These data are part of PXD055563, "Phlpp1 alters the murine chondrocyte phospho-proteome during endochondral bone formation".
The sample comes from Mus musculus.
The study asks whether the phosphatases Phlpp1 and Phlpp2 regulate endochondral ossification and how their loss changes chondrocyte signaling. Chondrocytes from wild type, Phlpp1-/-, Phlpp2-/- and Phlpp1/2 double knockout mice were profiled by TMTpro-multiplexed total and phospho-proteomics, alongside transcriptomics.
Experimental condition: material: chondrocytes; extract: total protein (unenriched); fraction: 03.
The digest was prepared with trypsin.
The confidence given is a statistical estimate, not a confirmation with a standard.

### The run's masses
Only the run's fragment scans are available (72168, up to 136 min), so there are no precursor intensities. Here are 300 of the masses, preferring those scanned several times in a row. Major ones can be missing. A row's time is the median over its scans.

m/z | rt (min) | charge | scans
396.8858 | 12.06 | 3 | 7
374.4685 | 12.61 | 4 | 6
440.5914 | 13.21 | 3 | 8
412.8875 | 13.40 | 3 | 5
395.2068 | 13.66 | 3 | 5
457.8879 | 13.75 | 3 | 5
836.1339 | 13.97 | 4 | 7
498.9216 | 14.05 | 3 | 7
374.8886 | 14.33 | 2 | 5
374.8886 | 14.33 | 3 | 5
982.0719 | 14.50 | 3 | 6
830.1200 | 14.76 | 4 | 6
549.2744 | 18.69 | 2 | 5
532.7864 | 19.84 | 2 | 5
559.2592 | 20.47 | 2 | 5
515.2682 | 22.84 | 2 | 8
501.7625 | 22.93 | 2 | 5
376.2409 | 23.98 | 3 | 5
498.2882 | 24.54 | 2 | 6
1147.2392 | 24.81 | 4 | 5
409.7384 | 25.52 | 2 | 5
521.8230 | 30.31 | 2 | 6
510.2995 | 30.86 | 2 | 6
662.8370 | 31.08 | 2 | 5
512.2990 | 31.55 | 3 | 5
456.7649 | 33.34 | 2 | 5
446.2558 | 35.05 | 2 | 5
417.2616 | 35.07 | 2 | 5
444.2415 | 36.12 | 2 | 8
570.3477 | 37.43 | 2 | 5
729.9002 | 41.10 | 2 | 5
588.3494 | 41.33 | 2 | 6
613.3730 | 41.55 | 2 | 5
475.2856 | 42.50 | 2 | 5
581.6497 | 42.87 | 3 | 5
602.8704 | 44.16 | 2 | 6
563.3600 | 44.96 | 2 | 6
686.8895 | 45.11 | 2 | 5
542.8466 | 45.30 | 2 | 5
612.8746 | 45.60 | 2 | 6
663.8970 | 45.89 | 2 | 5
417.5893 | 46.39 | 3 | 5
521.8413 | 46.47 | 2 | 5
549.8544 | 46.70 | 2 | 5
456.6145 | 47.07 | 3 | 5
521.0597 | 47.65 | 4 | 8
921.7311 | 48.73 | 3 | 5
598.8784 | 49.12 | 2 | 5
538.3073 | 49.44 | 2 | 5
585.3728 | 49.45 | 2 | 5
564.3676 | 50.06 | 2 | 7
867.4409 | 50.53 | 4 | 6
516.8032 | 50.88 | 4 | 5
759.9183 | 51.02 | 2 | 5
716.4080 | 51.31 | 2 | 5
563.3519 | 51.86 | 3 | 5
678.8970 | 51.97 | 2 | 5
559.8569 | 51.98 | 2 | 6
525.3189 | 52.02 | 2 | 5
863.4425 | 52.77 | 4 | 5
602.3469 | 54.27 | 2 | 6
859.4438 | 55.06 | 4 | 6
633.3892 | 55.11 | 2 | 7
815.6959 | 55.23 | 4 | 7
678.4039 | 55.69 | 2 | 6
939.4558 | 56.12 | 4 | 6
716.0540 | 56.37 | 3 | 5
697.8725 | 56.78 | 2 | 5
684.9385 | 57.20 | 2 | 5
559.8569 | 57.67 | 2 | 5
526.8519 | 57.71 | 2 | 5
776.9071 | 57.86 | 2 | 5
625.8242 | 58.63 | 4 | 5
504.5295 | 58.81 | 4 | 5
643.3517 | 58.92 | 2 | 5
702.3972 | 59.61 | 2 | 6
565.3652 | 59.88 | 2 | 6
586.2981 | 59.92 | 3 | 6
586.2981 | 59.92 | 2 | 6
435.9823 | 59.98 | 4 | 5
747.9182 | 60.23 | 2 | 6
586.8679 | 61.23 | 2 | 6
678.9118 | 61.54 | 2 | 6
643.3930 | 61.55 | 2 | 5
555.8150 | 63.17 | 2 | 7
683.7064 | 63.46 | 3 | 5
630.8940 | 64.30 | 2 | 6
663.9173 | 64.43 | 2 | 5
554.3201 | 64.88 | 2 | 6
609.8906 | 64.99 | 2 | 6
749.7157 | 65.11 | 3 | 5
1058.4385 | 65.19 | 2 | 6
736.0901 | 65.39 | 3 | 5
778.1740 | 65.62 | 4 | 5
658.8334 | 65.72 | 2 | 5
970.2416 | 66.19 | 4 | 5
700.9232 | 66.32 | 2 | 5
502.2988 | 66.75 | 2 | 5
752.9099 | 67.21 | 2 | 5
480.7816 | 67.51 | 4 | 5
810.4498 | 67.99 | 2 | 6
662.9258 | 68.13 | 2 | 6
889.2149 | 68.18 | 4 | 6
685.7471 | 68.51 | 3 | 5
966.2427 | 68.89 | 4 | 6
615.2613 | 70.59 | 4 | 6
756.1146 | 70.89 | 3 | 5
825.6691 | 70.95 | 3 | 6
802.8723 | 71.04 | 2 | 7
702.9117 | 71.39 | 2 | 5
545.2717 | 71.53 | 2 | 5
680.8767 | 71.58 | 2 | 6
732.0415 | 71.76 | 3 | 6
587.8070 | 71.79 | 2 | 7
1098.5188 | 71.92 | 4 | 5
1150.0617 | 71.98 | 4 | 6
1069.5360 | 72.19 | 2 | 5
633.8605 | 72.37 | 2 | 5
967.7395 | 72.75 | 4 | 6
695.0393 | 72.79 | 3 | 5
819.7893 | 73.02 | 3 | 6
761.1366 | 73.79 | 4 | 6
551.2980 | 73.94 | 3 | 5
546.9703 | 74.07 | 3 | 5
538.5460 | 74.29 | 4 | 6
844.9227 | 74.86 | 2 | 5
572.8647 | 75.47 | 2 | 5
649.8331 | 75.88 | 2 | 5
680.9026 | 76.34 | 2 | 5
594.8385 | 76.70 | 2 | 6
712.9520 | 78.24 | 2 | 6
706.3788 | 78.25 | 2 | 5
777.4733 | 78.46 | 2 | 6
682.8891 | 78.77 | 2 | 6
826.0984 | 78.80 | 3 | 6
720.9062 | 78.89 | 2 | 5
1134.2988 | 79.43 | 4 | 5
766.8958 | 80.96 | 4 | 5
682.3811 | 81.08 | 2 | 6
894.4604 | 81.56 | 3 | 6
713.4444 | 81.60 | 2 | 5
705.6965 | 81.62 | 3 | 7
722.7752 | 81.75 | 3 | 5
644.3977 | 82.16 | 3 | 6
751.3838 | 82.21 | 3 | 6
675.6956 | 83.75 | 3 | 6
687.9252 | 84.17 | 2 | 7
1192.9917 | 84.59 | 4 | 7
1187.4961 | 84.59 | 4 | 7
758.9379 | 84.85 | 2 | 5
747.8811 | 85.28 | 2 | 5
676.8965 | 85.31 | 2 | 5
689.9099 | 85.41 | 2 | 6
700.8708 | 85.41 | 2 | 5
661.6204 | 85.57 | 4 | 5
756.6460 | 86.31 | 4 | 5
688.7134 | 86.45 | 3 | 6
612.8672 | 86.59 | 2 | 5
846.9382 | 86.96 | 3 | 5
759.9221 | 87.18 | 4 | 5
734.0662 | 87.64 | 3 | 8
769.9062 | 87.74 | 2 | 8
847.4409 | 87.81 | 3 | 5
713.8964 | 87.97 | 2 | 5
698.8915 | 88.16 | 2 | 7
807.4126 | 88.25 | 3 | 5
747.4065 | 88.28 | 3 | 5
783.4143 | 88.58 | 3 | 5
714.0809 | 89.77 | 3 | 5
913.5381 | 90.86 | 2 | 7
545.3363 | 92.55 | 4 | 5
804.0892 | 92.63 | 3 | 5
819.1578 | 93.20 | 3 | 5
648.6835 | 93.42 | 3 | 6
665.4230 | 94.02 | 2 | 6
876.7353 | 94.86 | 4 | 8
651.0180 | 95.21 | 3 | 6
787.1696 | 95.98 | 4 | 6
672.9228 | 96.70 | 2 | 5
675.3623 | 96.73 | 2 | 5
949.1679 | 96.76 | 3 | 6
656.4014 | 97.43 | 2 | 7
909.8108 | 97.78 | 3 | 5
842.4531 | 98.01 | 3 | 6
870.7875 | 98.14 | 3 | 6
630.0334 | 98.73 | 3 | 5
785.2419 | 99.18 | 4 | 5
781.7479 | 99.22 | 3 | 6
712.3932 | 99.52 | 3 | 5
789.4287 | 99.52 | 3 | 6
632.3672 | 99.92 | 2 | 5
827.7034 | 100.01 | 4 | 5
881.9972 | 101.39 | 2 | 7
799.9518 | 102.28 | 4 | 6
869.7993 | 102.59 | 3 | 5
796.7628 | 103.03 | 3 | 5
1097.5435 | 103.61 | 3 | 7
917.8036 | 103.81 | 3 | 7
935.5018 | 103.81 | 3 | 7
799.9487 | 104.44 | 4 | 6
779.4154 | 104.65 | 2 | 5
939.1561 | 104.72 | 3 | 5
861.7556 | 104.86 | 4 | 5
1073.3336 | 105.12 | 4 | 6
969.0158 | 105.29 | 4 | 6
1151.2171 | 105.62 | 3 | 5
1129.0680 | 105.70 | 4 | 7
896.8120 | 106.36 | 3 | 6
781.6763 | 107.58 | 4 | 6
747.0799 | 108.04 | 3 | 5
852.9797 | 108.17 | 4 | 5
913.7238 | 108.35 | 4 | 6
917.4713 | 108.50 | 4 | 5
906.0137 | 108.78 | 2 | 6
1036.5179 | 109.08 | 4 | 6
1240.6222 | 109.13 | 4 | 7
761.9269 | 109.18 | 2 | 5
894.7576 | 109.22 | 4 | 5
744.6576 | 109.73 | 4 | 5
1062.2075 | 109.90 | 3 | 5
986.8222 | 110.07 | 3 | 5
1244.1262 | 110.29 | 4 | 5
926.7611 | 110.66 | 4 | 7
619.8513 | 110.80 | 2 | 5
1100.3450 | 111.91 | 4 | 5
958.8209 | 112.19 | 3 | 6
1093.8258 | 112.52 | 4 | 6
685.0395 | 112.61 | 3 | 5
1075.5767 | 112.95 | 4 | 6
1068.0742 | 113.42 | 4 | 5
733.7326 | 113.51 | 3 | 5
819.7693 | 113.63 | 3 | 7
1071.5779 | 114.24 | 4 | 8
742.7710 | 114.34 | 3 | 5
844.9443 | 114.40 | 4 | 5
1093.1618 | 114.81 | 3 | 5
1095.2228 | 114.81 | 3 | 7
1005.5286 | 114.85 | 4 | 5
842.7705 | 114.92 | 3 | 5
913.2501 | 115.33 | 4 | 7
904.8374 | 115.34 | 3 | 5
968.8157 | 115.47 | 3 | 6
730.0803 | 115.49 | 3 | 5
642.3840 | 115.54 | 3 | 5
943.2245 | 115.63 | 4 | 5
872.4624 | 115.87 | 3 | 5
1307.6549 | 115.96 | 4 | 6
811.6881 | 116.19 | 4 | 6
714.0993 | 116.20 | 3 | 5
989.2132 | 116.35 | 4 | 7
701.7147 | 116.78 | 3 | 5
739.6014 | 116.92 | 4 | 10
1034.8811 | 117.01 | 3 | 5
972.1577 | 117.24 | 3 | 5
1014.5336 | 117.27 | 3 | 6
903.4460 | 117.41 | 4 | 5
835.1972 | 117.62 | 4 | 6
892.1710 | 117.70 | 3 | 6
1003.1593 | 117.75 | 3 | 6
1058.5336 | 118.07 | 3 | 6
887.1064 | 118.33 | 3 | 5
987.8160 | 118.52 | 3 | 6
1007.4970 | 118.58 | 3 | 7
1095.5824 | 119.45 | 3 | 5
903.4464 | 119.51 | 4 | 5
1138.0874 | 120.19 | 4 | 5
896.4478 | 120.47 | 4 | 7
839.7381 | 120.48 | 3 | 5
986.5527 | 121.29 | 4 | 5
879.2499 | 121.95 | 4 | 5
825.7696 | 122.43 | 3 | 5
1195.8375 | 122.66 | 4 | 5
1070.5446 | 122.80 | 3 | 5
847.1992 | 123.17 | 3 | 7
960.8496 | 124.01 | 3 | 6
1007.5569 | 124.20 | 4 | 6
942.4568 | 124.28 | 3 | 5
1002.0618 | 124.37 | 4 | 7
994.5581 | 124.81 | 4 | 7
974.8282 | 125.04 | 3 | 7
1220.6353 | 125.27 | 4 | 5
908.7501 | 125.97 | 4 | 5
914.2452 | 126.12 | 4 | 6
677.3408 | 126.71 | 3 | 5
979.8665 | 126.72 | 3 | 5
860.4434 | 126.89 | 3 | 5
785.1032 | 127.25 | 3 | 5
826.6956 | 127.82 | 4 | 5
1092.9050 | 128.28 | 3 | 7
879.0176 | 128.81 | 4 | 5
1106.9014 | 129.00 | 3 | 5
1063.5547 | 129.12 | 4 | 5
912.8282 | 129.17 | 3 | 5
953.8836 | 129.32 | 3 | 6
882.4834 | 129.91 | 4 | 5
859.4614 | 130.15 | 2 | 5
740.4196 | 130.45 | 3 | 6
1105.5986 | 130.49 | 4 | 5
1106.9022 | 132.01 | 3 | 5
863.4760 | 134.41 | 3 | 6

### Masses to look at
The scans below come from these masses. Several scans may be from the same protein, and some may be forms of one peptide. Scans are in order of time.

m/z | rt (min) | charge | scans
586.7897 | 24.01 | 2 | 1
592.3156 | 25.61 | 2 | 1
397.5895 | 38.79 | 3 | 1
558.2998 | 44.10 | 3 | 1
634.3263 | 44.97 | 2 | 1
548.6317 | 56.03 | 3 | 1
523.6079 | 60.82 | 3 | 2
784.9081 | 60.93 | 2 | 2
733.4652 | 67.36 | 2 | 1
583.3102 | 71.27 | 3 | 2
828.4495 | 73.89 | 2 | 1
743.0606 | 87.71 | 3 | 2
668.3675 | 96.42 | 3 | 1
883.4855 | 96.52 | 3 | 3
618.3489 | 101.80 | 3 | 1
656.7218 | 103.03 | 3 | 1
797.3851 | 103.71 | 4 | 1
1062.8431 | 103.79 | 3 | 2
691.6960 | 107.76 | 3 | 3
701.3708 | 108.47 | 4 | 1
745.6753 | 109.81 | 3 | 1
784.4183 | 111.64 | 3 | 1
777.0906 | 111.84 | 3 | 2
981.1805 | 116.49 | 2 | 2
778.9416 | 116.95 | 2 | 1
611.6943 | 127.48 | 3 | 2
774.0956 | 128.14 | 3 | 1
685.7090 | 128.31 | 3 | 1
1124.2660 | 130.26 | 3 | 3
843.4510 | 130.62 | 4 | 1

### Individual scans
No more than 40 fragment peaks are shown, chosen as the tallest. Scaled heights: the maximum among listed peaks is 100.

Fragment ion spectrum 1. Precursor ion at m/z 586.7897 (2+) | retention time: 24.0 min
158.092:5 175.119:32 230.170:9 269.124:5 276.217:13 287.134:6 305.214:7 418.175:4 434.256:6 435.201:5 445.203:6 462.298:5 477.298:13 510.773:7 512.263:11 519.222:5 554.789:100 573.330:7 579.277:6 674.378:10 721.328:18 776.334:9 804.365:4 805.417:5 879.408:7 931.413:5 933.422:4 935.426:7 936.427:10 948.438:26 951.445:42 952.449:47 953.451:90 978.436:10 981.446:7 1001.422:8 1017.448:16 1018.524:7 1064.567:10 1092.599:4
ID: (+304.21)-M(+15.99)GQTMER
Estimated confidence: good
Peaks accounted for:
  175.119 y(1)
  435.201 y(3)
  721.328 y(6)
  158.092 y(1)-NH3
  287.134 y(2)-NH3
  418.175 y(3)-NH3
  519.222 y(4)-NH3
  573.330 b(3)-CH4SO
  674.378 b(4)-CH4SO
  805.417 b(5)-CH4SO
  981.446 b(6)-NH3
  554.789 precursor-CH4SO^2+
  305.214 whole tag

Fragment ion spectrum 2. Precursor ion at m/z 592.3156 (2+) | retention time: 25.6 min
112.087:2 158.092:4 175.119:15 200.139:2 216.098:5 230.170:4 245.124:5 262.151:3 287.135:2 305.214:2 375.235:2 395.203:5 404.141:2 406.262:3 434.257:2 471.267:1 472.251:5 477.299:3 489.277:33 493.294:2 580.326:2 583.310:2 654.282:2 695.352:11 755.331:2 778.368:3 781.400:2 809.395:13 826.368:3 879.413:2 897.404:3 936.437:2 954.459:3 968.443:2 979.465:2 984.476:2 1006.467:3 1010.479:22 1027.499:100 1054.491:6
ID: (+304.21)-TSSDNISR
Estimated confidence: firm
Peaks accounted for:
  175.119 y(1)
  262.151 y(2)
  375.235 y(3)
  489.277 y(4)
  778.368 y(7)
  406.262 b(1)
  493.294 b(2)
  580.326 b(3)
  695.352 b(4)
  809.395 b(5)
  158.092 y(1)-NH3
  245.124 y(2)-NH3
  471.267 y(4)-H2O
  472.251 y(4)-NH3
  781.400 a(5)
  583.310 precursor-H2O^2+
  404.141 SSDN internal
  112.087 imm. R-NH3
  305.214 whole tag

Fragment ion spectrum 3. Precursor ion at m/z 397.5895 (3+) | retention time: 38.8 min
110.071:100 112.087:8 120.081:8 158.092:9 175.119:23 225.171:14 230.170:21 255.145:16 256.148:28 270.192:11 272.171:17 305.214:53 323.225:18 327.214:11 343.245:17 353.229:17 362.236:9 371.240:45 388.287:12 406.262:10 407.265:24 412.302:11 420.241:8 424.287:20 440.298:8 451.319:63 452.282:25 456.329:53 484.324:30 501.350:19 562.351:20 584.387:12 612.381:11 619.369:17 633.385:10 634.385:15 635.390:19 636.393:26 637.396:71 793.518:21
ID: RLTLQQK(+304.21)
Estimated confidence: firm
Peaks accounted for:
  451.319 y(1)
  270.192 b(2)
  371.240 b(3)
  484.324 b(4)
  612.381 b(5)
  562.351 y(2)-NH3
  452.282 y(5)-H2O^2+
  353.229 b(3)-H2O
  343.245 a(3)
  456.329 a(4)
  584.387 a(5)
  112.087 imm. R-NH3
  305.214 whole tag

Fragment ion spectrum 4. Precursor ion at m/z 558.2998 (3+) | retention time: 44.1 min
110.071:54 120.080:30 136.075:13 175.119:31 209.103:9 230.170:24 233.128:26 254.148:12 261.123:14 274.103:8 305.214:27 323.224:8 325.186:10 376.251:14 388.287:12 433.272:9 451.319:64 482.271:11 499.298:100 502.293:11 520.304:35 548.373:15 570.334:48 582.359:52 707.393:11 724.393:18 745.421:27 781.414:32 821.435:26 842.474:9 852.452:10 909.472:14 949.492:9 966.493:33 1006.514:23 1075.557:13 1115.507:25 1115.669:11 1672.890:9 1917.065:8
ID: (+304.21)-AGSFGGAGGHAPGVAR
Estimated confidence: firm
Peaks accounted for:
  175.119 y(1)
  499.298 y(5)
  570.334 y(6)
  707.393 y(7)
  821.435 y(9)
  949.492 y(11)
  1006.514 y(12)
  376.251 b(1)
  433.272 b(2)
  520.304 b(3)
  724.393 b(5)
  781.414 b(6)
  852.452 b(7)
  909.472 b(8)
  966.493 b(9)
  482.271 y(5)-NH3
  502.293 b(3)-H2O
  1672.890 precursor
  209.103 HA internal
  254.148 PGV internal
  325.186 APGV internal
  110.071 imm. H
  120.080 imm. F
  305.214 whole tag

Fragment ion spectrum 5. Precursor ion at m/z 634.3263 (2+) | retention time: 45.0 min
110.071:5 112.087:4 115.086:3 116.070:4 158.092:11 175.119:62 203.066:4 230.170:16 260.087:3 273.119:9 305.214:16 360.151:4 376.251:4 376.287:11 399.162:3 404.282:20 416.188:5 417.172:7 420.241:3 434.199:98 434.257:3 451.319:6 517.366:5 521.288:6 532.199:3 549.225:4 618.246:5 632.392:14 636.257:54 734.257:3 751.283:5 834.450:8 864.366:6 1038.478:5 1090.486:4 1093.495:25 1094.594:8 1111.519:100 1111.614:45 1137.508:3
ID: (+304.21)-VLDSDGSDR
Estimated confidence: firm
Peaks accounted for:
  175.119 y(1)
  434.199 y(4)
  549.225 y(5)
  636.257 y(6)
  751.283 y(7)
  864.366 y(8)
  404.282 b(1)
  517.366 b(2)
  632.392 b(3)
  834.450 b(5)
  158.092 y(1)-NH3
  273.119 y(2)-NH3
  360.151 y(3)-NH3
  416.188 y(4)-H2O
  417.172 y(4)-NH3
  532.199 y(5)-NH3
  618.246 y(6)-H2O
  734.257 y(7)-NH3
  376.287 a(1)
  203.066 DS internal
  260.087 SDG internal
  112.087 imm. R-NH3
  305.214 whole tag

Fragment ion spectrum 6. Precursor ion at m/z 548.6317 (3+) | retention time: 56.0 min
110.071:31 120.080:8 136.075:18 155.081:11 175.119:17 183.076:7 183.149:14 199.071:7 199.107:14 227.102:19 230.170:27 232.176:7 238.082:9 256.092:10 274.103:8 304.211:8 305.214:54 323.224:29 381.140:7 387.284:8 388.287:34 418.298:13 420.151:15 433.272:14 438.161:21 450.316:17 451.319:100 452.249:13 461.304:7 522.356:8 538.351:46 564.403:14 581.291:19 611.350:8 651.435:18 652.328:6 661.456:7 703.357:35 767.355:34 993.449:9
ID: (+304.21)-M(+15.99)EADPELSK(+304.21)
Estimated confidence: firm
Peaks accounted for:
  451.319 y(1)
  538.351 y(2)
  651.435 y(3)
  452.249 b(1)
  581.291 b(2)
  652.328 b(3)
  767.355 b(4)
  993.449 b(6)
  703.357 b(4)-CH4SO
  305.214 whole tag

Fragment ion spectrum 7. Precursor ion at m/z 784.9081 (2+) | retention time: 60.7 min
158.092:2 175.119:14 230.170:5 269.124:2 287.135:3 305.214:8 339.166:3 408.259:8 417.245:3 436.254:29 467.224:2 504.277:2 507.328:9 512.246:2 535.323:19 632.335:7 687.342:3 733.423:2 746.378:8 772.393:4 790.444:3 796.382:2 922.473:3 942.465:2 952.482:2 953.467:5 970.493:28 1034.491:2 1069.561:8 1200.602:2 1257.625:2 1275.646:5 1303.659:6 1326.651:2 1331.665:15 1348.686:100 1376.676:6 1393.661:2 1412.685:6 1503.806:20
ID: (+304.21)-MVPTGM(+15.99)GASLER
Estimated confidence: firm
Peaks accounted for:
  175.119 y(1)
  417.245 y(3)
  504.277 y(4)
  632.335 y(6)
  1034.491 y(10)
  436.254 b(1)
  535.323 b(2)
  733.423 b(4)
  790.444 b(5)
  158.092 y(1)-NH3
  287.135 y(2)-NH3
  772.393 y(8)-CH4SO
  970.493 y(10)-CH4SO
  1069.561 y(11)-CH4SO
  1376.676 b(11)-H2O
  408.259 a(1)
  507.328 a(2)
  305.214 whole tag

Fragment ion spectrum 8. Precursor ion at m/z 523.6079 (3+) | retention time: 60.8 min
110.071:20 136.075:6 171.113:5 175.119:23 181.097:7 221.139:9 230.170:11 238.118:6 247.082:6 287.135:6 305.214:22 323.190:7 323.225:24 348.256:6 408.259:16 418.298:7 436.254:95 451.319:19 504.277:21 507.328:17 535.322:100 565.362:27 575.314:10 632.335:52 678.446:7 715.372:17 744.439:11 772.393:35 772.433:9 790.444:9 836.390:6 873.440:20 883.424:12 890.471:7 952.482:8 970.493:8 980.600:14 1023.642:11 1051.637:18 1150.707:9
The same neutral mass as scan 7, in a different charge state and at about the same time. Recurring here: that scan's b(1), b(2), b(5), y(1), y(4) and y(6).
ID: (+304.21)-MVPTGM(+15.99)GASLER
Estimated confidence: firm
Peaks accounted for:
  175.119 y(1)
  504.277 y(4)
  575.314 y(5)
  632.335 y(6)
  836.390 y(8)
  436.254 b(1)
  535.322 b(2)
  790.444 b(5)
  287.135 y(2)-NH3
  715.372 y(7)-CH4SO
  772.393 y(8)-CH4SO
  873.440 y(9)-CH4SO
  970.493 y(10)-CH4SO
  772.433 b(5)-H2O
  408.259 a(1)
  507.328 a(2)
  305.214 whole tag

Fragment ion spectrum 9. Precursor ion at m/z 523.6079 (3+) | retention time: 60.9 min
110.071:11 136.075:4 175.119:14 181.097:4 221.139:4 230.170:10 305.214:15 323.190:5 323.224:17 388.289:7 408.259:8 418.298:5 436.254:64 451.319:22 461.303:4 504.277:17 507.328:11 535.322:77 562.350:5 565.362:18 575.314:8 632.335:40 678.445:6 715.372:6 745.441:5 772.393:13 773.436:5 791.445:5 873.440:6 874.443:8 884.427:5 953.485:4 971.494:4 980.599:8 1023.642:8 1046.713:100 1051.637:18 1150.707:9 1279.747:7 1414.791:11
The same precursor as scan 8 and at about the same time. The peaks in common include scan 8's b(1), b(2), y(1), y(4), y(5) and y(6).
ID: (+304.21)-MVPTGM(+15.99)GASLER
Estimated confidence: firm
Peaks accounted for:
  175.119 y(1)
  504.277 y(4)
  575.314 y(5)
  632.335 y(6)
  436.254 b(1)
  535.322 b(2)
  715.372 y(7)-CH4SO
  772.393 y(8)-CH4SO
  873.440 y(9)-CH4SO
  408.259 a(1)
  507.328 a(2)
  305.214 whole tag

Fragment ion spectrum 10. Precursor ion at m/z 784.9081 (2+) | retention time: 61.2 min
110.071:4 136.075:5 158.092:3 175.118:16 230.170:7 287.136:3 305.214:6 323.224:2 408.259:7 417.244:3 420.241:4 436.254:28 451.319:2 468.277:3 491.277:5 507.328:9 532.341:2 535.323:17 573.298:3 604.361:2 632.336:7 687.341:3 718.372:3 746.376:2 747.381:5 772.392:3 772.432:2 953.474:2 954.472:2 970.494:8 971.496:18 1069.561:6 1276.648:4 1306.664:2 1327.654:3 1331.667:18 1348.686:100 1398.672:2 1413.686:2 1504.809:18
Same precursor as scan 7. Recurring here: scan 7's b(1), b(2), y(1), y(3) and y(6).
ID: (+304.21)-MVPTGM(+15.99)GASLER
Estimated confidence: good
Peaks accounted for:
  175.118 y(1)
  417.244 y(3)
  632.336 y(6)
  436.254 b(1)
  535.323 b(2)
  158.092 y(1)-NH3
  287.136 y(2)-NH3
  772.392 y(8)-CH4SO
  970.494 y(10)-CH4SO
  1069.561 y(11)-CH4SO
  772.432 b(5)-H2O
  408.259 a(1)
  507.328 a(2)
  305.214 whole tag

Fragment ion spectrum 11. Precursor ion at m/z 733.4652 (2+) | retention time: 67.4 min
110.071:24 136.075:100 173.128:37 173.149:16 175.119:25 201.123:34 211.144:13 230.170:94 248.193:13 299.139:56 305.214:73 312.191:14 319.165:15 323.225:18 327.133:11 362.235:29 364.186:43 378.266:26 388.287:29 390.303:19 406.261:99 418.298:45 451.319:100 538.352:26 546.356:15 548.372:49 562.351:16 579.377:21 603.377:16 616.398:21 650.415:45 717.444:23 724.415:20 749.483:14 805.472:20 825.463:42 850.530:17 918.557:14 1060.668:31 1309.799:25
ID: (+304.21)-TPLTVAQK(+304.21)
Estimated confidence: firm
Peaks accounted for:
  451.319 y(1)
  579.377 y(2)
  650.415 y(3)
  749.483 y(4)
  850.530 y(5)
  1060.668 y(7)
  406.261 b(1)
  616.398 b(3)
  717.444 b(4)
  562.351 y(2)-NH3
  378.266 a(1)
  312.191 PLT internal
  305.214 whole tag

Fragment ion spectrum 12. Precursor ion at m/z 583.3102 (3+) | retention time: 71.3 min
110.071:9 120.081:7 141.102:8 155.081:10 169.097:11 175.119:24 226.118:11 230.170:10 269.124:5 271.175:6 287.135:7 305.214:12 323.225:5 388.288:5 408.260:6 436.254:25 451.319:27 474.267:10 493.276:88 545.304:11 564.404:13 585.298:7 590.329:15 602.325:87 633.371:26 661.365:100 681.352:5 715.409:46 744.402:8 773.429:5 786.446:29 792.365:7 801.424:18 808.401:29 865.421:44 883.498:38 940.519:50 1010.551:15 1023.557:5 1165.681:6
ID: (+304.21)-MGPAM(+15.99)GPALGAGIER
Estimated confidence: firm
Peaks accounted for:
  175.119 y(1)
  474.267 y(4)
  545.304 y(5)
  602.325 y(6)
  715.409 y(7)
  786.446 y(8)
  883.498 y(9)
  940.519 y(10)
  436.254 b(1)
  493.276 b(2)
  590.329 b(3)
  661.365 b(4)
  808.401 b(5)
  865.421 b(6)
  287.135 y(2)-NH3
  585.298 y(6)-NH3
  1023.557 y(11)-CH4SO
  744.402 b(5)-CH4SO
  801.424 b(6)-CH4SO
  408.260 a(1)
  633.371 a(4)
  141.102 PA-CO internal
  155.081 GP internal
  169.097 PA internal
  226.118 GPA internal
  305.214 whole tag

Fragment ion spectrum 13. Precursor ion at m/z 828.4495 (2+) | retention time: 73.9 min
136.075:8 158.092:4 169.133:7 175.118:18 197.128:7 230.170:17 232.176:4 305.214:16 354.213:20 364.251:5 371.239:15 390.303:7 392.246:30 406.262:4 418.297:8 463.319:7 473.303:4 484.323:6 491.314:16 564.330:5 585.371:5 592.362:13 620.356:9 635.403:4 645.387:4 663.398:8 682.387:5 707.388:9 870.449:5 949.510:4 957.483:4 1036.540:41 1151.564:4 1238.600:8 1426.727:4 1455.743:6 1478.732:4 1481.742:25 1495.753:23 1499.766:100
ID: (+304.21)-LSDSYSNTLPVR
Estimated confidence: firm
Peaks accounted for:
  175.118 y(1)
  371.239 y(3)
  484.323 y(4)
  585.371 y(5)
  949.510 y(8)
  1036.540 y(9)
  1151.564 y(10)
  1238.600 y(11)
  418.297 b(1)
  620.356 b(3)
  707.388 b(4)
  870.449 b(5)
  957.483 b(6)
  158.092 y(1)-NH3
  354.213 y(3)-NH3
  682.387 y(6)-NH3
  390.303 a(1)
  592.362 a(3)
  136.075 imm. Y
  305.214 whole tag

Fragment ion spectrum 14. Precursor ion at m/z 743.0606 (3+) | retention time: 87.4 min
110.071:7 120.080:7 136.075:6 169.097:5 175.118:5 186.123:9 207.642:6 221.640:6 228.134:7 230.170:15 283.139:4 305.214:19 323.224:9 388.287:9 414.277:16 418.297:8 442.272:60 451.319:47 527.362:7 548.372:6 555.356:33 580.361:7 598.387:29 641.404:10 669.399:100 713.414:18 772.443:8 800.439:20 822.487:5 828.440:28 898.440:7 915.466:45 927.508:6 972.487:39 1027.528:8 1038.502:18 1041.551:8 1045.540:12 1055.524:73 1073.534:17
ID: (+304.21)-HINMDGTINVDDFK(+304.21)
Estimated confidence: firm
Peaks accounted for:
  451.319 y(1)
  598.387 y(2)
  713.414 y(3)
  828.440 y(4)
  927.508 y(5)
  1041.551 y(6)
  442.272 b(1)
  221.640 b(1)^2+
  555.356 b(2)
  669.399 b(3)
  800.439 b(4)
  915.466 b(5)
  972.487 b(6)
  1073.534 b(7)
  898.440 b(5)-NH3
  1055.524 b(7)-H2O
  414.277 a(1)
  527.362 a(2)
  641.404 a(3)
  772.443 a(4)
  1045.540 a(7)
  228.134 IN internal
  110.071 imm. H
  120.080 imm. F
  305.214 whole tag

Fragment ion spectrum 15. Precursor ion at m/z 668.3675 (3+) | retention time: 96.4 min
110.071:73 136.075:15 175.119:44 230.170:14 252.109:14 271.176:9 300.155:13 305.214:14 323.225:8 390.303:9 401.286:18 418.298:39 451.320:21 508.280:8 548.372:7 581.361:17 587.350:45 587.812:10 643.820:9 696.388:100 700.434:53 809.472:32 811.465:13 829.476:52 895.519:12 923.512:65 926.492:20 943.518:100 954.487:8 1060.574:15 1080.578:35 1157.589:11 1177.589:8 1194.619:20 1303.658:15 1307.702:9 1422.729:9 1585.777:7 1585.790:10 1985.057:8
ID: (+304.21)-LYDLNHNEIGELIR
Estimated confidence: firm
Peaks accounted for:
  175.119 y(1)
  401.286 y(3)
  587.350 y(5)
  700.434 y(6)
  829.476 y(7)
  943.518 y(8)
  1080.578 y(9)
  1194.619 y(10)
  1307.702 y(11)
  1422.729 y(12)
  1585.790 y(13)
  418.298 b(1)
  581.361 b(2)
  696.388 b(3)
  809.472 b(4)
  923.512 b(5)
  1060.574 b(6)
  587.812 b(7)^2+
  1303.658 b(8)
  271.176 y(2)-NH3
  811.465 y(7)-H2O
  926.492 y(8)-NH3
  1177.589 y(10)-NH3
  1157.589 b(7)-NH3
  643.820 b(8)-NH3^2+
  1585.777 b(11)-NH3
  390.303 a(1)
  895.519 a(5)
  252.109 NH internal
  300.155 EIG internal
  110.071 imm. H
  136.075 imm. Y
  305.214 whole tag

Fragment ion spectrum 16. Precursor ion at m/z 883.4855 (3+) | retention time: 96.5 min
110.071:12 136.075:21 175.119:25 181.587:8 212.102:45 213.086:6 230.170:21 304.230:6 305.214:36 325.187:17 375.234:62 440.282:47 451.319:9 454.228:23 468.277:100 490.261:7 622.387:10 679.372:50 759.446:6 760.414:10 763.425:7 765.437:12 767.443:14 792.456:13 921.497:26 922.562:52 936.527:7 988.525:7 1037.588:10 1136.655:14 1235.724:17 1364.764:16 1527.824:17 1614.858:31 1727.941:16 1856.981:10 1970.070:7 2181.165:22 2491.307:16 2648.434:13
ID: (+304.21)-YPNIELSYEVVDK(+304.21)DSIR
Estimated confidence: firm
Peaks accounted for:
  175.119 y(1)
  375.234 y(3)
  490.261 y(4)
  922.562 y(5)
  1037.588 y(6)
  1136.655 y(7)
  1235.724 y(8)
  1364.764 y(9)
  1527.824 y(10)
  1614.858 y(11)
  1727.941 y(12)
  1856.981 y(13)
  1970.070 y(14)
  2181.165 y(16)
  468.277 b(1)
  679.372 b(3)
  792.456 b(4)
  921.497 b(5)
  440.282 a(1)
  2648.434 precursor
  212.102 PN internal
  325.187 PNI internal
  454.228 PNIE internal
  136.075 imm. Y
  305.214 whole tag

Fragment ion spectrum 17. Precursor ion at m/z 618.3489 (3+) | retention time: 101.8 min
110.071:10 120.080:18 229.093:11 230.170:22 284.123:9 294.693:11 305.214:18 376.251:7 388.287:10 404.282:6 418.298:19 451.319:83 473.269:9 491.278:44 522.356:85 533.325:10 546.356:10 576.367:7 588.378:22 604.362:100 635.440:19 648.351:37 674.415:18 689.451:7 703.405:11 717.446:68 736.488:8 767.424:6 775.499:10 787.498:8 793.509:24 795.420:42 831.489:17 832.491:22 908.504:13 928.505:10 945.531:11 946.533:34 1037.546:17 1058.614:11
ID: (+304.21)-LDDFLELN(+0.98)HK(+304.21)
Estimated confidence: firm
Peaks accounted for:
  451.319 y(1)
  588.378 y(2)
  294.693 y(2)^2+
  703.405 y(3)
  945.531 y(5)
  473.269 y(5)^2+
  1058.614 y(6)
  418.298 b(1)
  533.325 b(2)
  648.351 b(3)
  795.420 b(4)
  908.504 b(5)
  1037.546 b(6)
  928.505 y(5)-NH3
  767.424 a(4)
  110.071 imm. H
  120.080 imm. F
  305.214 whole tag

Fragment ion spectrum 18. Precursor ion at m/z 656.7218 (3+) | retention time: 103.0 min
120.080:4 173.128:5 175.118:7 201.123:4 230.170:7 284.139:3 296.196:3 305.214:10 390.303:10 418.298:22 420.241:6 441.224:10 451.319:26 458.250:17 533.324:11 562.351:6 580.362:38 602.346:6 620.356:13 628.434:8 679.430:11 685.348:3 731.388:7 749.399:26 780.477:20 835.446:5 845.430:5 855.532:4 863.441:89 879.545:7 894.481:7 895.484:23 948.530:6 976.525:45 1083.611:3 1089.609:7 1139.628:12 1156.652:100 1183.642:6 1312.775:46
ID: (+304.21)-DLSENLLVTVEK(+304.21)
Estimated confidence: firm
Peaks accounted for:
  451.319 y(1)
  580.362 y(2)
  679.430 y(3)
  780.477 y(4)
  879.545 y(5)
  420.241 b(1)
  533.324 b(2)
  620.356 b(3)
  749.399 b(4)
  863.441 b(5)
  976.525 b(6)
  1089.609 b(7)
  562.351 y(2)-H2O
  602.346 b(3)-H2O
  731.388 b(4)-H2O
  845.430 b(5)-H2O
  835.446 a(5)
  948.530 a(6)
  173.128 LS-CO internal
  201.123 LS internal
  305.214 whole tag

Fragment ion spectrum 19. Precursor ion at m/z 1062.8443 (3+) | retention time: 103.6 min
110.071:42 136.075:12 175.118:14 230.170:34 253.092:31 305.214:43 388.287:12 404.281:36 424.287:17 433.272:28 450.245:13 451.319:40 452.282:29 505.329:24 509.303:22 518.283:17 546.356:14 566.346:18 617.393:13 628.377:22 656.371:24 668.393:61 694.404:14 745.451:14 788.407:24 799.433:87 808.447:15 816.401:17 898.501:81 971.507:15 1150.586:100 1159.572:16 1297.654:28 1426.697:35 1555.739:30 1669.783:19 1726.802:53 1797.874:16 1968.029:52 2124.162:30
ID: (+304.21)-VTYMVHDFEEGGGVAMGMYNQDK(+304.21)
Estimated confidence: firm
Peaks accounted for:
  451.319 y(1)
  566.346 y(2)
  694.404 y(3)
  808.447 y(4)
  971.507 y(5)
  1159.572 y(7)
  816.401 y(13)^2+
  404.281 b(1)
  505.329 b(2)
  668.393 b(3)
  799.433 b(4)
  898.501 b(5)
  518.283 b(6)^2+
  1150.586 b(7)
  1297.654 b(8)
  1426.697 b(9)
  1555.739 b(10)
  1669.783 b(12)
  1726.802 b(13)
  253.092 HD internal
  110.071 imm. H
  136.075 imm. Y
  305.214 whole tag

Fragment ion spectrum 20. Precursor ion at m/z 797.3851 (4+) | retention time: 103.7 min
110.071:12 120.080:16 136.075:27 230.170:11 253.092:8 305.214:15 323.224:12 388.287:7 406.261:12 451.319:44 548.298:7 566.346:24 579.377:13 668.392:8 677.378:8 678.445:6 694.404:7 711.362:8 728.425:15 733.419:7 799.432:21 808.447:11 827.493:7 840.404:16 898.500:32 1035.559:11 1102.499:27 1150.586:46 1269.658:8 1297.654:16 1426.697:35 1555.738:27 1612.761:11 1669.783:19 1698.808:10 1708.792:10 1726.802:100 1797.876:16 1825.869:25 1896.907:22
The same neutral mass as scan 19, at another charge and at about the same time. The peaks in common include scan 19's b(9), b(10), b(12), b(13), y(1), y(2), y(3) and y(4).
ID: (+304.21)-VTYMVHDFEEGGGVAMGMYNQDK(+304.21)
Estimated confidence: firm
Peaks accounted for:
  451.319 y(1)
  566.346 y(2)
  694.404 y(3)
  808.447 y(4)
  668.392 b(3)
  799.432 b(4)
  898.500 b(5)
  1035.559 b(6)
  1150.586 b(7)
  1297.654 b(8)
  1426.697 b(9)
  1555.738 b(10)
  1612.761 b(11)
  1669.783 b(12)
  1726.802 b(13)
  1825.869 b(14)
  1896.907 b(15)
  677.378 y(3)-NH3
  1708.792 b(13)-H2O
  1269.658 a(8)
  1698.808 a(13)
  1797.876 a(14)
  253.092 HD internal
  110.071 imm. H
  120.080 imm. F
  136.075 imm. Y
  305.214 whole tag
Likely co-fragmented peptide: (+304.21)-DAGYEFDIC(+57.02)FTSVQK(+304.21), charge 3, m/z 796.74; its peaks: b(3) 548.298, y(2) 579.377, y(3) 678.445, b(4) 711.362, b(5) 840.404, b(7) 1102.499

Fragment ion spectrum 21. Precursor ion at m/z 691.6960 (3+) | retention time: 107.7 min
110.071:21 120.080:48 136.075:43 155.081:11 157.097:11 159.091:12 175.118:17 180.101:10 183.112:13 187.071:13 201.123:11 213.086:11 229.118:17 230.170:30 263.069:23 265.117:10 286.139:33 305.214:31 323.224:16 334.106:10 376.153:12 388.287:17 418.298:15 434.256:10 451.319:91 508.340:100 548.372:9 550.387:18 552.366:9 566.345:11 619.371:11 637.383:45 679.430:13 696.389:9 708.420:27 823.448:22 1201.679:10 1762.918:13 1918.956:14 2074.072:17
ID: VGEVTYVELLM(+15.99)DAEGK(+304.21)
Estimated confidence: good
Peaks accounted for:
  451.319 y(1)
  508.340 y(2)
  637.383 y(3)
  708.420 y(4)
  823.448 y(5)
  157.097 b(2)
  286.139 b(3)
  619.371 y(3)-H2O
  183.112 VT-H2O internal
  187.071 GE internal
  201.123 VT internal
  229.118 EV internal
  263.069 M(+15.99)D internal
  265.117 TY internal
  334.106 M(+15.99)DA internal
  376.153 LM(+15.99)D internal
  136.075 imm. Y
  305.214 whole tag

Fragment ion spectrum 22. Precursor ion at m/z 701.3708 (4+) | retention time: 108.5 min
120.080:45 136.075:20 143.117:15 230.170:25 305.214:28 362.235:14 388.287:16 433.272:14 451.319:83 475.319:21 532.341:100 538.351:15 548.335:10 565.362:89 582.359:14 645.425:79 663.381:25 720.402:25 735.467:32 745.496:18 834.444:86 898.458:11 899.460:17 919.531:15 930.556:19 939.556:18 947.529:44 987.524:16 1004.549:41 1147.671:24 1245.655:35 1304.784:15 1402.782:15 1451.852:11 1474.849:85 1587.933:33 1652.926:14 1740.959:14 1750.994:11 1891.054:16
ID: (+304.21)-GIGMGNLGPAGM(+15.99)GMEGIGFGINK(+304.21)
Estimated confidence: tentative
Other contenders: (+304.21)-GIGMGNLGPAGMGM(+15.99)EGIGFGINK(+304.21) (tentative)
These differ only in where the modification sits.
Fragments explained for the first candidate:
  451.319 y(1)
  565.362 y(2)
  735.467 y(4)
  939.556 y(6)
  362.235 b(1)
  475.319 b(2)
  532.341 b(3)
  663.381 b(4)
  720.402 b(5)
  834.444 b(6)
  947.529 b(7)
  1004.549 b(8)
  548.335 y(2)-NH3
  987.524 b(8)-NH3
  919.531 a(7)
  120.080 imm. F
  305.214 whole tag

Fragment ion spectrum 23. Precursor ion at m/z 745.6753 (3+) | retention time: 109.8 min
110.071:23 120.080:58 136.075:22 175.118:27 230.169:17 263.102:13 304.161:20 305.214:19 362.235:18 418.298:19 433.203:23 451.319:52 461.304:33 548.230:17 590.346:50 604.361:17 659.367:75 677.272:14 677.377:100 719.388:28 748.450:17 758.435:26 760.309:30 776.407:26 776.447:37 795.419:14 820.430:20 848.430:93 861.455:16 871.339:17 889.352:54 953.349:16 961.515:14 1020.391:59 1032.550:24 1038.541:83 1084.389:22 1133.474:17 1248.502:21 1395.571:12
ID: (+304.21)-GVESVFDIMEM(+15.99)EDEER
Estimated confidence: good
Peaks accounted for:
  175.118 y(1)
  304.161 y(2)
  433.203 y(3)
  548.230 y(4)
  677.272 y(5)
  953.349 y(7)
  1084.389 y(8)
  362.235 b(1)
  461.304 b(2)
  590.346 b(3)
  677.377 b(4)
  776.447 b(5)
  1038.541 b(7)
  760.309 y(6)-CH4SO
  889.352 y(7)-CH4SO
  1020.391 y(8)-CH4SO
  1133.474 y(9)-CH4SO
  1248.502 y(10)-CH4SO
  1395.571 y(11)-CH4SO
  659.367 b(4)-H2O
  758.435 b(5)-H2O
  748.450 a(5)
  263.102 FD internal
  120.080 imm. F
  305.214 whole tag

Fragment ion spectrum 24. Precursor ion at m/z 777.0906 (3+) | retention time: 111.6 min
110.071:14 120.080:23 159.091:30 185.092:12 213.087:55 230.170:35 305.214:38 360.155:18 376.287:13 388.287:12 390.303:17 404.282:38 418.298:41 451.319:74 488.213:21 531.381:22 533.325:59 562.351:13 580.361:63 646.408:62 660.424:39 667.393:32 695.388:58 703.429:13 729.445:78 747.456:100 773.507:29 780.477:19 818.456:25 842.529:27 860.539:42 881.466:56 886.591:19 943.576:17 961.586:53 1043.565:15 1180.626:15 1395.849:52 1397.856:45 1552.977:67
ID: (+304.21)-VELTITPDFQWDEK(+304.21)
Estimated confidence: firm
Peaks accounted for:
  451.319 y(1)
  580.361 y(2)
  695.388 y(3)
  881.466 y(4)
  404.282 b(1)
  533.325 b(2)
  646.408 b(3)
  747.456 b(4)
  860.539 b(5)
  961.586 b(6)
  562.351 y(2)-H2O
  729.445 b(4)-H2O
  842.529 b(5)-H2O
  943.576 b(6)-H2O
  376.287 a(1)
  185.092 PD-CO internal
  213.087 PD internal
  360.155 PDF internal
  488.213 PDFQ internal
  120.080 imm. F
  159.091 imm. W
  305.214 whole tag
Likely co-fragmented peptide: (+304.21)-LIEILSEK(+304.21), charge 2, m/z 776.99; its peaks: b(2) 531.381, b(3) 660.424, y(3) 667.393, b(4) 773.507, y(4) 780.477, b(5) 886.591

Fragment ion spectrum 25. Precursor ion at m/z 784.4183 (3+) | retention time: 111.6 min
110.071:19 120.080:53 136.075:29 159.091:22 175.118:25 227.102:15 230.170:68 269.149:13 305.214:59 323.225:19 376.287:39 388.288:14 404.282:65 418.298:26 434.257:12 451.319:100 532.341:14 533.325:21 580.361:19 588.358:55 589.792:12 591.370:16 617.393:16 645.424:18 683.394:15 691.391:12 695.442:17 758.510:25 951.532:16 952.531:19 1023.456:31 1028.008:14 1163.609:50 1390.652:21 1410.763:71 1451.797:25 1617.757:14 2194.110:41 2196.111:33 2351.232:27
ID: (+304.21)-VELTITPDFQWDEK(+304.21) and a sodium ion in place of a proton (+21.982 Da), position not fixed by the fragments
Estimated confidence: tentative
Peaks accounted for:
  451.319 y(1)
  580.361 y(2)
  1390.652 y(8)
  404.282 b(1)
  533.325 b(2)
  376.287 a(1)
  2351.232 precursor
  120.080 imm. F
  159.091 imm. W
  305.214 whole tag

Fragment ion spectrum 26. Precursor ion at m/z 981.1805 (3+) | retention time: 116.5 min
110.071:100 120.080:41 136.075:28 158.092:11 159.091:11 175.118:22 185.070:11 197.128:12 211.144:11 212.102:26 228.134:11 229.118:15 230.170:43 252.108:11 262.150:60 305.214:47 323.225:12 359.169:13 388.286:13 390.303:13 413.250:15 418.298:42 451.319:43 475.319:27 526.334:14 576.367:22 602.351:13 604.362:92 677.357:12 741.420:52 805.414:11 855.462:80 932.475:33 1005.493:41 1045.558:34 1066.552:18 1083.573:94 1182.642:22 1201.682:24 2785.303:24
ID: none found

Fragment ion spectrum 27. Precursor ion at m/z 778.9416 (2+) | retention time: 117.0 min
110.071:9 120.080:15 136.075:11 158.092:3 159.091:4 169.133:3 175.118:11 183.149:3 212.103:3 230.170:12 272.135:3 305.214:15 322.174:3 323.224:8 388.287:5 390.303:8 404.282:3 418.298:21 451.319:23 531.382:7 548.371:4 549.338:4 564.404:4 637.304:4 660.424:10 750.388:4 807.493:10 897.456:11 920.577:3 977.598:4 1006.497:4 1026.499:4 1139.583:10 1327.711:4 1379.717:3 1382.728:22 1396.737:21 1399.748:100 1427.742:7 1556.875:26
ID: (+304.21)-LLEFIGFSGNR
Estimated confidence: firm
Peaks accounted for:
  175.118 y(1)
  637.304 y(6)
  750.388 y(7)
  897.456 y(8)
  1026.499 y(9)
  1139.583 y(10)
  418.298 b(1)
  531.382 b(2)
  660.424 b(3)
  807.493 b(4)
  920.577 b(5)
  977.598 b(6)
  158.092 y(1)-NH3
  272.135 y(2)-NH3
  390.303 a(1)
  1556.875 precursor
  120.080 imm. F
  305.214 whole tag

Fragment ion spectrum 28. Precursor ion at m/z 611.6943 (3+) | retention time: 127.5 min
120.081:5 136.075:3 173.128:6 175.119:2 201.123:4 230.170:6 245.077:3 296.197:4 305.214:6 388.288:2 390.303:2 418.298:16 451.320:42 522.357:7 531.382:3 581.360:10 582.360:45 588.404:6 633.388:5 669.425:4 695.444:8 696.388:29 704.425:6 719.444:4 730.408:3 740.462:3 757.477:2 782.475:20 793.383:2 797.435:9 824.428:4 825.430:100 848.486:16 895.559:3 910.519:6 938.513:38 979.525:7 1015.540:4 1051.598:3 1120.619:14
ID: (+304.21)-LYDEIISLMK(+304.21)
Estimated confidence: firm
Peaks accounted for:
  451.320 y(1)
  582.360 y(2)
  695.444 y(3)
  782.475 y(4)
  895.559 y(5)
  418.298 b(1)
  581.360 b(2)
  696.388 b(3)
  825.430 b(4)
  938.513 b(5)
  1051.598 b(6)
  1120.619 b(7)-H2O
  390.303 a(1)
  797.435 a(4)
  910.519 a(5)
  173.128 IS-CO internal
  201.123 IS internal
  245.077 DE internal
  136.075 imm. Y
  305.214 whole tag

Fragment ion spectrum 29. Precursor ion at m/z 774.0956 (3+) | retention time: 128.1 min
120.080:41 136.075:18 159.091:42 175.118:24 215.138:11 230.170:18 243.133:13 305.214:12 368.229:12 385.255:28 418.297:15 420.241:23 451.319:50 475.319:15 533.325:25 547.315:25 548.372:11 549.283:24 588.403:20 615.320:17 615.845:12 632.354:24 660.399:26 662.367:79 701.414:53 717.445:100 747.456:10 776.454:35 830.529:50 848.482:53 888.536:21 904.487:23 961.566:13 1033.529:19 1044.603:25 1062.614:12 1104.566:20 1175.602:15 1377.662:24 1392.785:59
ID: (+304.21)-GLIEIISN(+0.98)AAEYENIPIR
Estimated confidence: good
Peaks accounted for:
  175.118 y(1)
  385.255 y(3)
  904.487 y(7)
  1033.529 y(8)
  1104.566 y(9)
  1175.602 y(10)
  1377.662 y(12)
  475.319 b(2)
  588.403 b(3)
  717.445 b(4)
  830.529 b(5)
  368.229 y(3)-NH3
  136.075 imm. Y
  305.214 whole tag

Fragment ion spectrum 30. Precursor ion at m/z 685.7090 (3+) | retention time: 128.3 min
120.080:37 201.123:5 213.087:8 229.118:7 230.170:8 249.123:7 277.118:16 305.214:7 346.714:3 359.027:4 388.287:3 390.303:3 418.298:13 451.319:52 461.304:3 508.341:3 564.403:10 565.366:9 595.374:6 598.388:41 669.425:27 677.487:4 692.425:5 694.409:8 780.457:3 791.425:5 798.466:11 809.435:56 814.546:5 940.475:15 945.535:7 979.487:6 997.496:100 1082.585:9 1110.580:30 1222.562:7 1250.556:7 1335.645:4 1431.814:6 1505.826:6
ID: (+304.21)-LFEDMGLFEAFK(+304.21)
Estimated confidence: firm
Peaks accounted for:
  451.319 y(1)
  598.388 y(2)
  669.425 y(3)
  798.466 y(4)
  945.535 y(5)
  418.298 b(1)
  565.366 b(2)
  694.409 b(3)
  809.435 b(4)
  940.475 b(5)
  997.496 b(6)
  1110.580 b(7)
  780.457 y(4)-H2O
  791.425 b(4)-H2O
  979.487 b(6)-H2O
  390.303 a(1)
  1082.585 a(7)
  249.123 FE-CO internal
  277.118 FE internal
  120.080 imm. F
  305.214 whole tag

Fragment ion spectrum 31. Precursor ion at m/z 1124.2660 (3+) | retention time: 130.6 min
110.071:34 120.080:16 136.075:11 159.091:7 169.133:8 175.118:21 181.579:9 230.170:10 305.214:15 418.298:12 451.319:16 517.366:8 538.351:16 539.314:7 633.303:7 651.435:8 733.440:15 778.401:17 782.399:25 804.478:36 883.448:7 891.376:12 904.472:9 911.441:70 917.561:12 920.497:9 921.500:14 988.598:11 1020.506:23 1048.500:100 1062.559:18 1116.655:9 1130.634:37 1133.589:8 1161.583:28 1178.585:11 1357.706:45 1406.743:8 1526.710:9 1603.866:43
ID: (+304.21)-YAQDEHLITFFVPVFEPLPPQYFIR
Estimated confidence: good
Peaks accounted for:
  175.118 y(1)
  920.497 y(7)
  1130.634 y(9)
  1406.743 y(11)
  539.314 b(2)
  782.399 b(4)
  911.441 b(5)
  1048.500 b(6)
  1161.583 b(7)
  1357.706 b(9)-H2O
  883.448 a(5)
  1020.506 a(6)
  1133.589 a(7)
  633.303 PPQYF internal
  110.071 imm. H
  120.080 imm. F
  136.075 imm. Y
  305.214 whole tag

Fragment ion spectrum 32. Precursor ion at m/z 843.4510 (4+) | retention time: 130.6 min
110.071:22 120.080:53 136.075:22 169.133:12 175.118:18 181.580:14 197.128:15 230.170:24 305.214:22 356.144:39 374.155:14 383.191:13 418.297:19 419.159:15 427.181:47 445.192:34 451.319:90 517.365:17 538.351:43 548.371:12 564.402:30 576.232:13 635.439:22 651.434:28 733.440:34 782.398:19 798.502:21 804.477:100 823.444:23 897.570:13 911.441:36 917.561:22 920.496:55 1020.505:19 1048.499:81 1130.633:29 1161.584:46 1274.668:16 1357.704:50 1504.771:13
Same neutral mass as scan 31, at another charge and at about the same time. Shared peaks include that scan's b(4), b(5), b(6), b(7), y(1), y(7) and y(9).
ID: (+304.21)-YAQDEHLITFFVPVFEPLPPQYFIR
Estimated confidence: good
Peaks accounted for:
  175.118 y(1)
  823.444 y(6)
  920.496 y(7)
  1130.633 y(9)
  782.398 b(4)
  911.441 b(5)
  1048.499 b(6)
  1161.584 b(7)
  1274.668 b(8)
  1357.704 b(9)-H2O
  1504.771 b(10)-H2O
  1020.505 a(6)
  110.071 imm. H
  120.080 imm. F
  136.075 imm. Y
  305.214 whole tag

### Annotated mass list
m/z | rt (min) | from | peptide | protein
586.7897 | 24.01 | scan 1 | (+304.21)-M(+15.99)GQTMER | Hnrnpm
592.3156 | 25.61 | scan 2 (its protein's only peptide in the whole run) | (+304.21)-TSSDNISR | Commd9 (rests on one peptide)
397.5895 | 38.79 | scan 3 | RLTLQQK(+304.21) | Snrnp200 (or a close relative)
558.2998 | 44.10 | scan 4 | (+304.21)-AGSFGGAGGHAPGVAR | Hnrnpm
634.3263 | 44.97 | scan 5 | (+304.21)-VLDSDGSDR | Baiap2
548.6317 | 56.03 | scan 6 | (+304.21)-M(+15.99)EADPELSK(+304.21) | Snrnp200
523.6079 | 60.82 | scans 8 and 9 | (+304.21)-MVPTGM(+15.99)GASLER | Hnrnpm
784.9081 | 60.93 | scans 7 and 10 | (+304.21)-MVPTGM(+15.99)GASLER | Hnrnpm
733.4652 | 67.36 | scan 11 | (+304.21)-TPLTVAQK(+304.21) | Exosc10
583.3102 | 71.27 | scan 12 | (+304.21)-MGPAM(+15.99)GPALGAGIER | Hnrnpm
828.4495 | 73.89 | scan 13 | (+304.21)-LSDSYSNTLPVR | Baiap2
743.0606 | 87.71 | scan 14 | (+304.21)-HINMDGTINVDDFK(+304.21) | Snrnp200
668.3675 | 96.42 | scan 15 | (+304.21)-LYDLNHNEIGELIR | Snrnp200
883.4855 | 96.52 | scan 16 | (+304.21)-YPNIELSYEVVDK(+304.21)DSIR | Snrnp200
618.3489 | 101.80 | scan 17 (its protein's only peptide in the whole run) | (+304.21)-LDDFLELN(+0.98)HK(+304.21) | Ublcp1 (rests on one peptide)
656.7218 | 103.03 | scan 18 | (+304.21)-DLSENLLVTVEK(+304.21) | Ttc39b
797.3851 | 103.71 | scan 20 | (+304.21)-VTYMVHDFEEGGGVAMGMYNQDK(+304.21) | Idh1
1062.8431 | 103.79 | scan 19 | (+304.21)-VTYMVHDFEEGGGVAMGMYNQDK(+304.21) | Idh1
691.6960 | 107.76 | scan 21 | VGEVTYVELLM(+15.99)DAEGK(+304.21) | Hnrnpm
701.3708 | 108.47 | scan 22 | (+304.21)-GIGMGNLGPAGM(+15.99)GMEGIGFGINK(+304.21) (site uncertain) | Hnrnpm
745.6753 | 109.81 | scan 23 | (+304.21)-GVESVFDIMEM(+15.99)EDEER | Snrnp200
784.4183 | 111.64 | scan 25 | (+304.21)-VELTITPDFQWDEK(+304.21), carrying a sodium ion in place of a proton (+21.982 Da) at an undetermined site (only a guess) | Snrnp200, if the peptide is right
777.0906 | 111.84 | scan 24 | (+304.21)-VELTITPDFQWDEK(+304.21) | Snrnp200
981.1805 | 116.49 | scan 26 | unlabelled | -
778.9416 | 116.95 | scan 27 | (+304.21)-LLEFIGFSGNR | Ttc39b
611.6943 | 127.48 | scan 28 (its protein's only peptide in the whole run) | (+304.21)-LYDEIISLMK(+304.21) | Lipa (rests on one peptide)
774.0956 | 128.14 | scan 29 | (+304.21)-GLIEIISN(+0.98)AAEYENIPIR | Snrnp200
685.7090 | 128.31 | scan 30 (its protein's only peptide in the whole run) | (+304.21)-LFEDMGLFEAFK(+304.21) | Pde3a (rests on one peptide)
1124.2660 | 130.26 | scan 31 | (+304.21)-YAQDEHLITFFVPVFEPLPPQYFIR | Snrnp200
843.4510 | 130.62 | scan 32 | (+304.21)-YAQDEHLITFFVPVFEPLPPQYFIR | Snrnp200

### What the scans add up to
- Scans 1, 4, 7, 8, 9, 10, 12, 21 and 22: 6 peptides of Heterogeneous nuclear ribonucleoprotein M (Hnrnpm, Q9D0E1). These scans cover residues 94-109, 322-344, 471-477, 531-542, 591-605 and 634-649 of its 729 residues.
- Scans 3, 6, 14, 15, 16, 23, 24, 29, 31 and 32: 9 peptides of U5 small nuclear ribonucleoprotein 200 kDa helicase (Snrnp200, Q6P4T2). These scans cover residues 350-358, 524-537, 1153-1166, 1200-1213, 1245-1269, 1844-1861, 1978-1993, 2014-2030 and 2081-2087 of its 2136 residues. 1 of the peptides could also come from a close relative. Scan 25 may belong here too.
- Scans 5 and 13: 2 peptides of BAR/IMD domain-containing adapter protein 2 (Baiap2, Q8BKX1). These scans cover residues 334-345 and 435-443 of its 535 residues.
- Scans 18 and 27: 2 peptides of Tetratricopeptide repeat protein 39B (Ttc39b, Q8BYY4). These scans cover residues 257-267 and 490-501 of its 617 residues.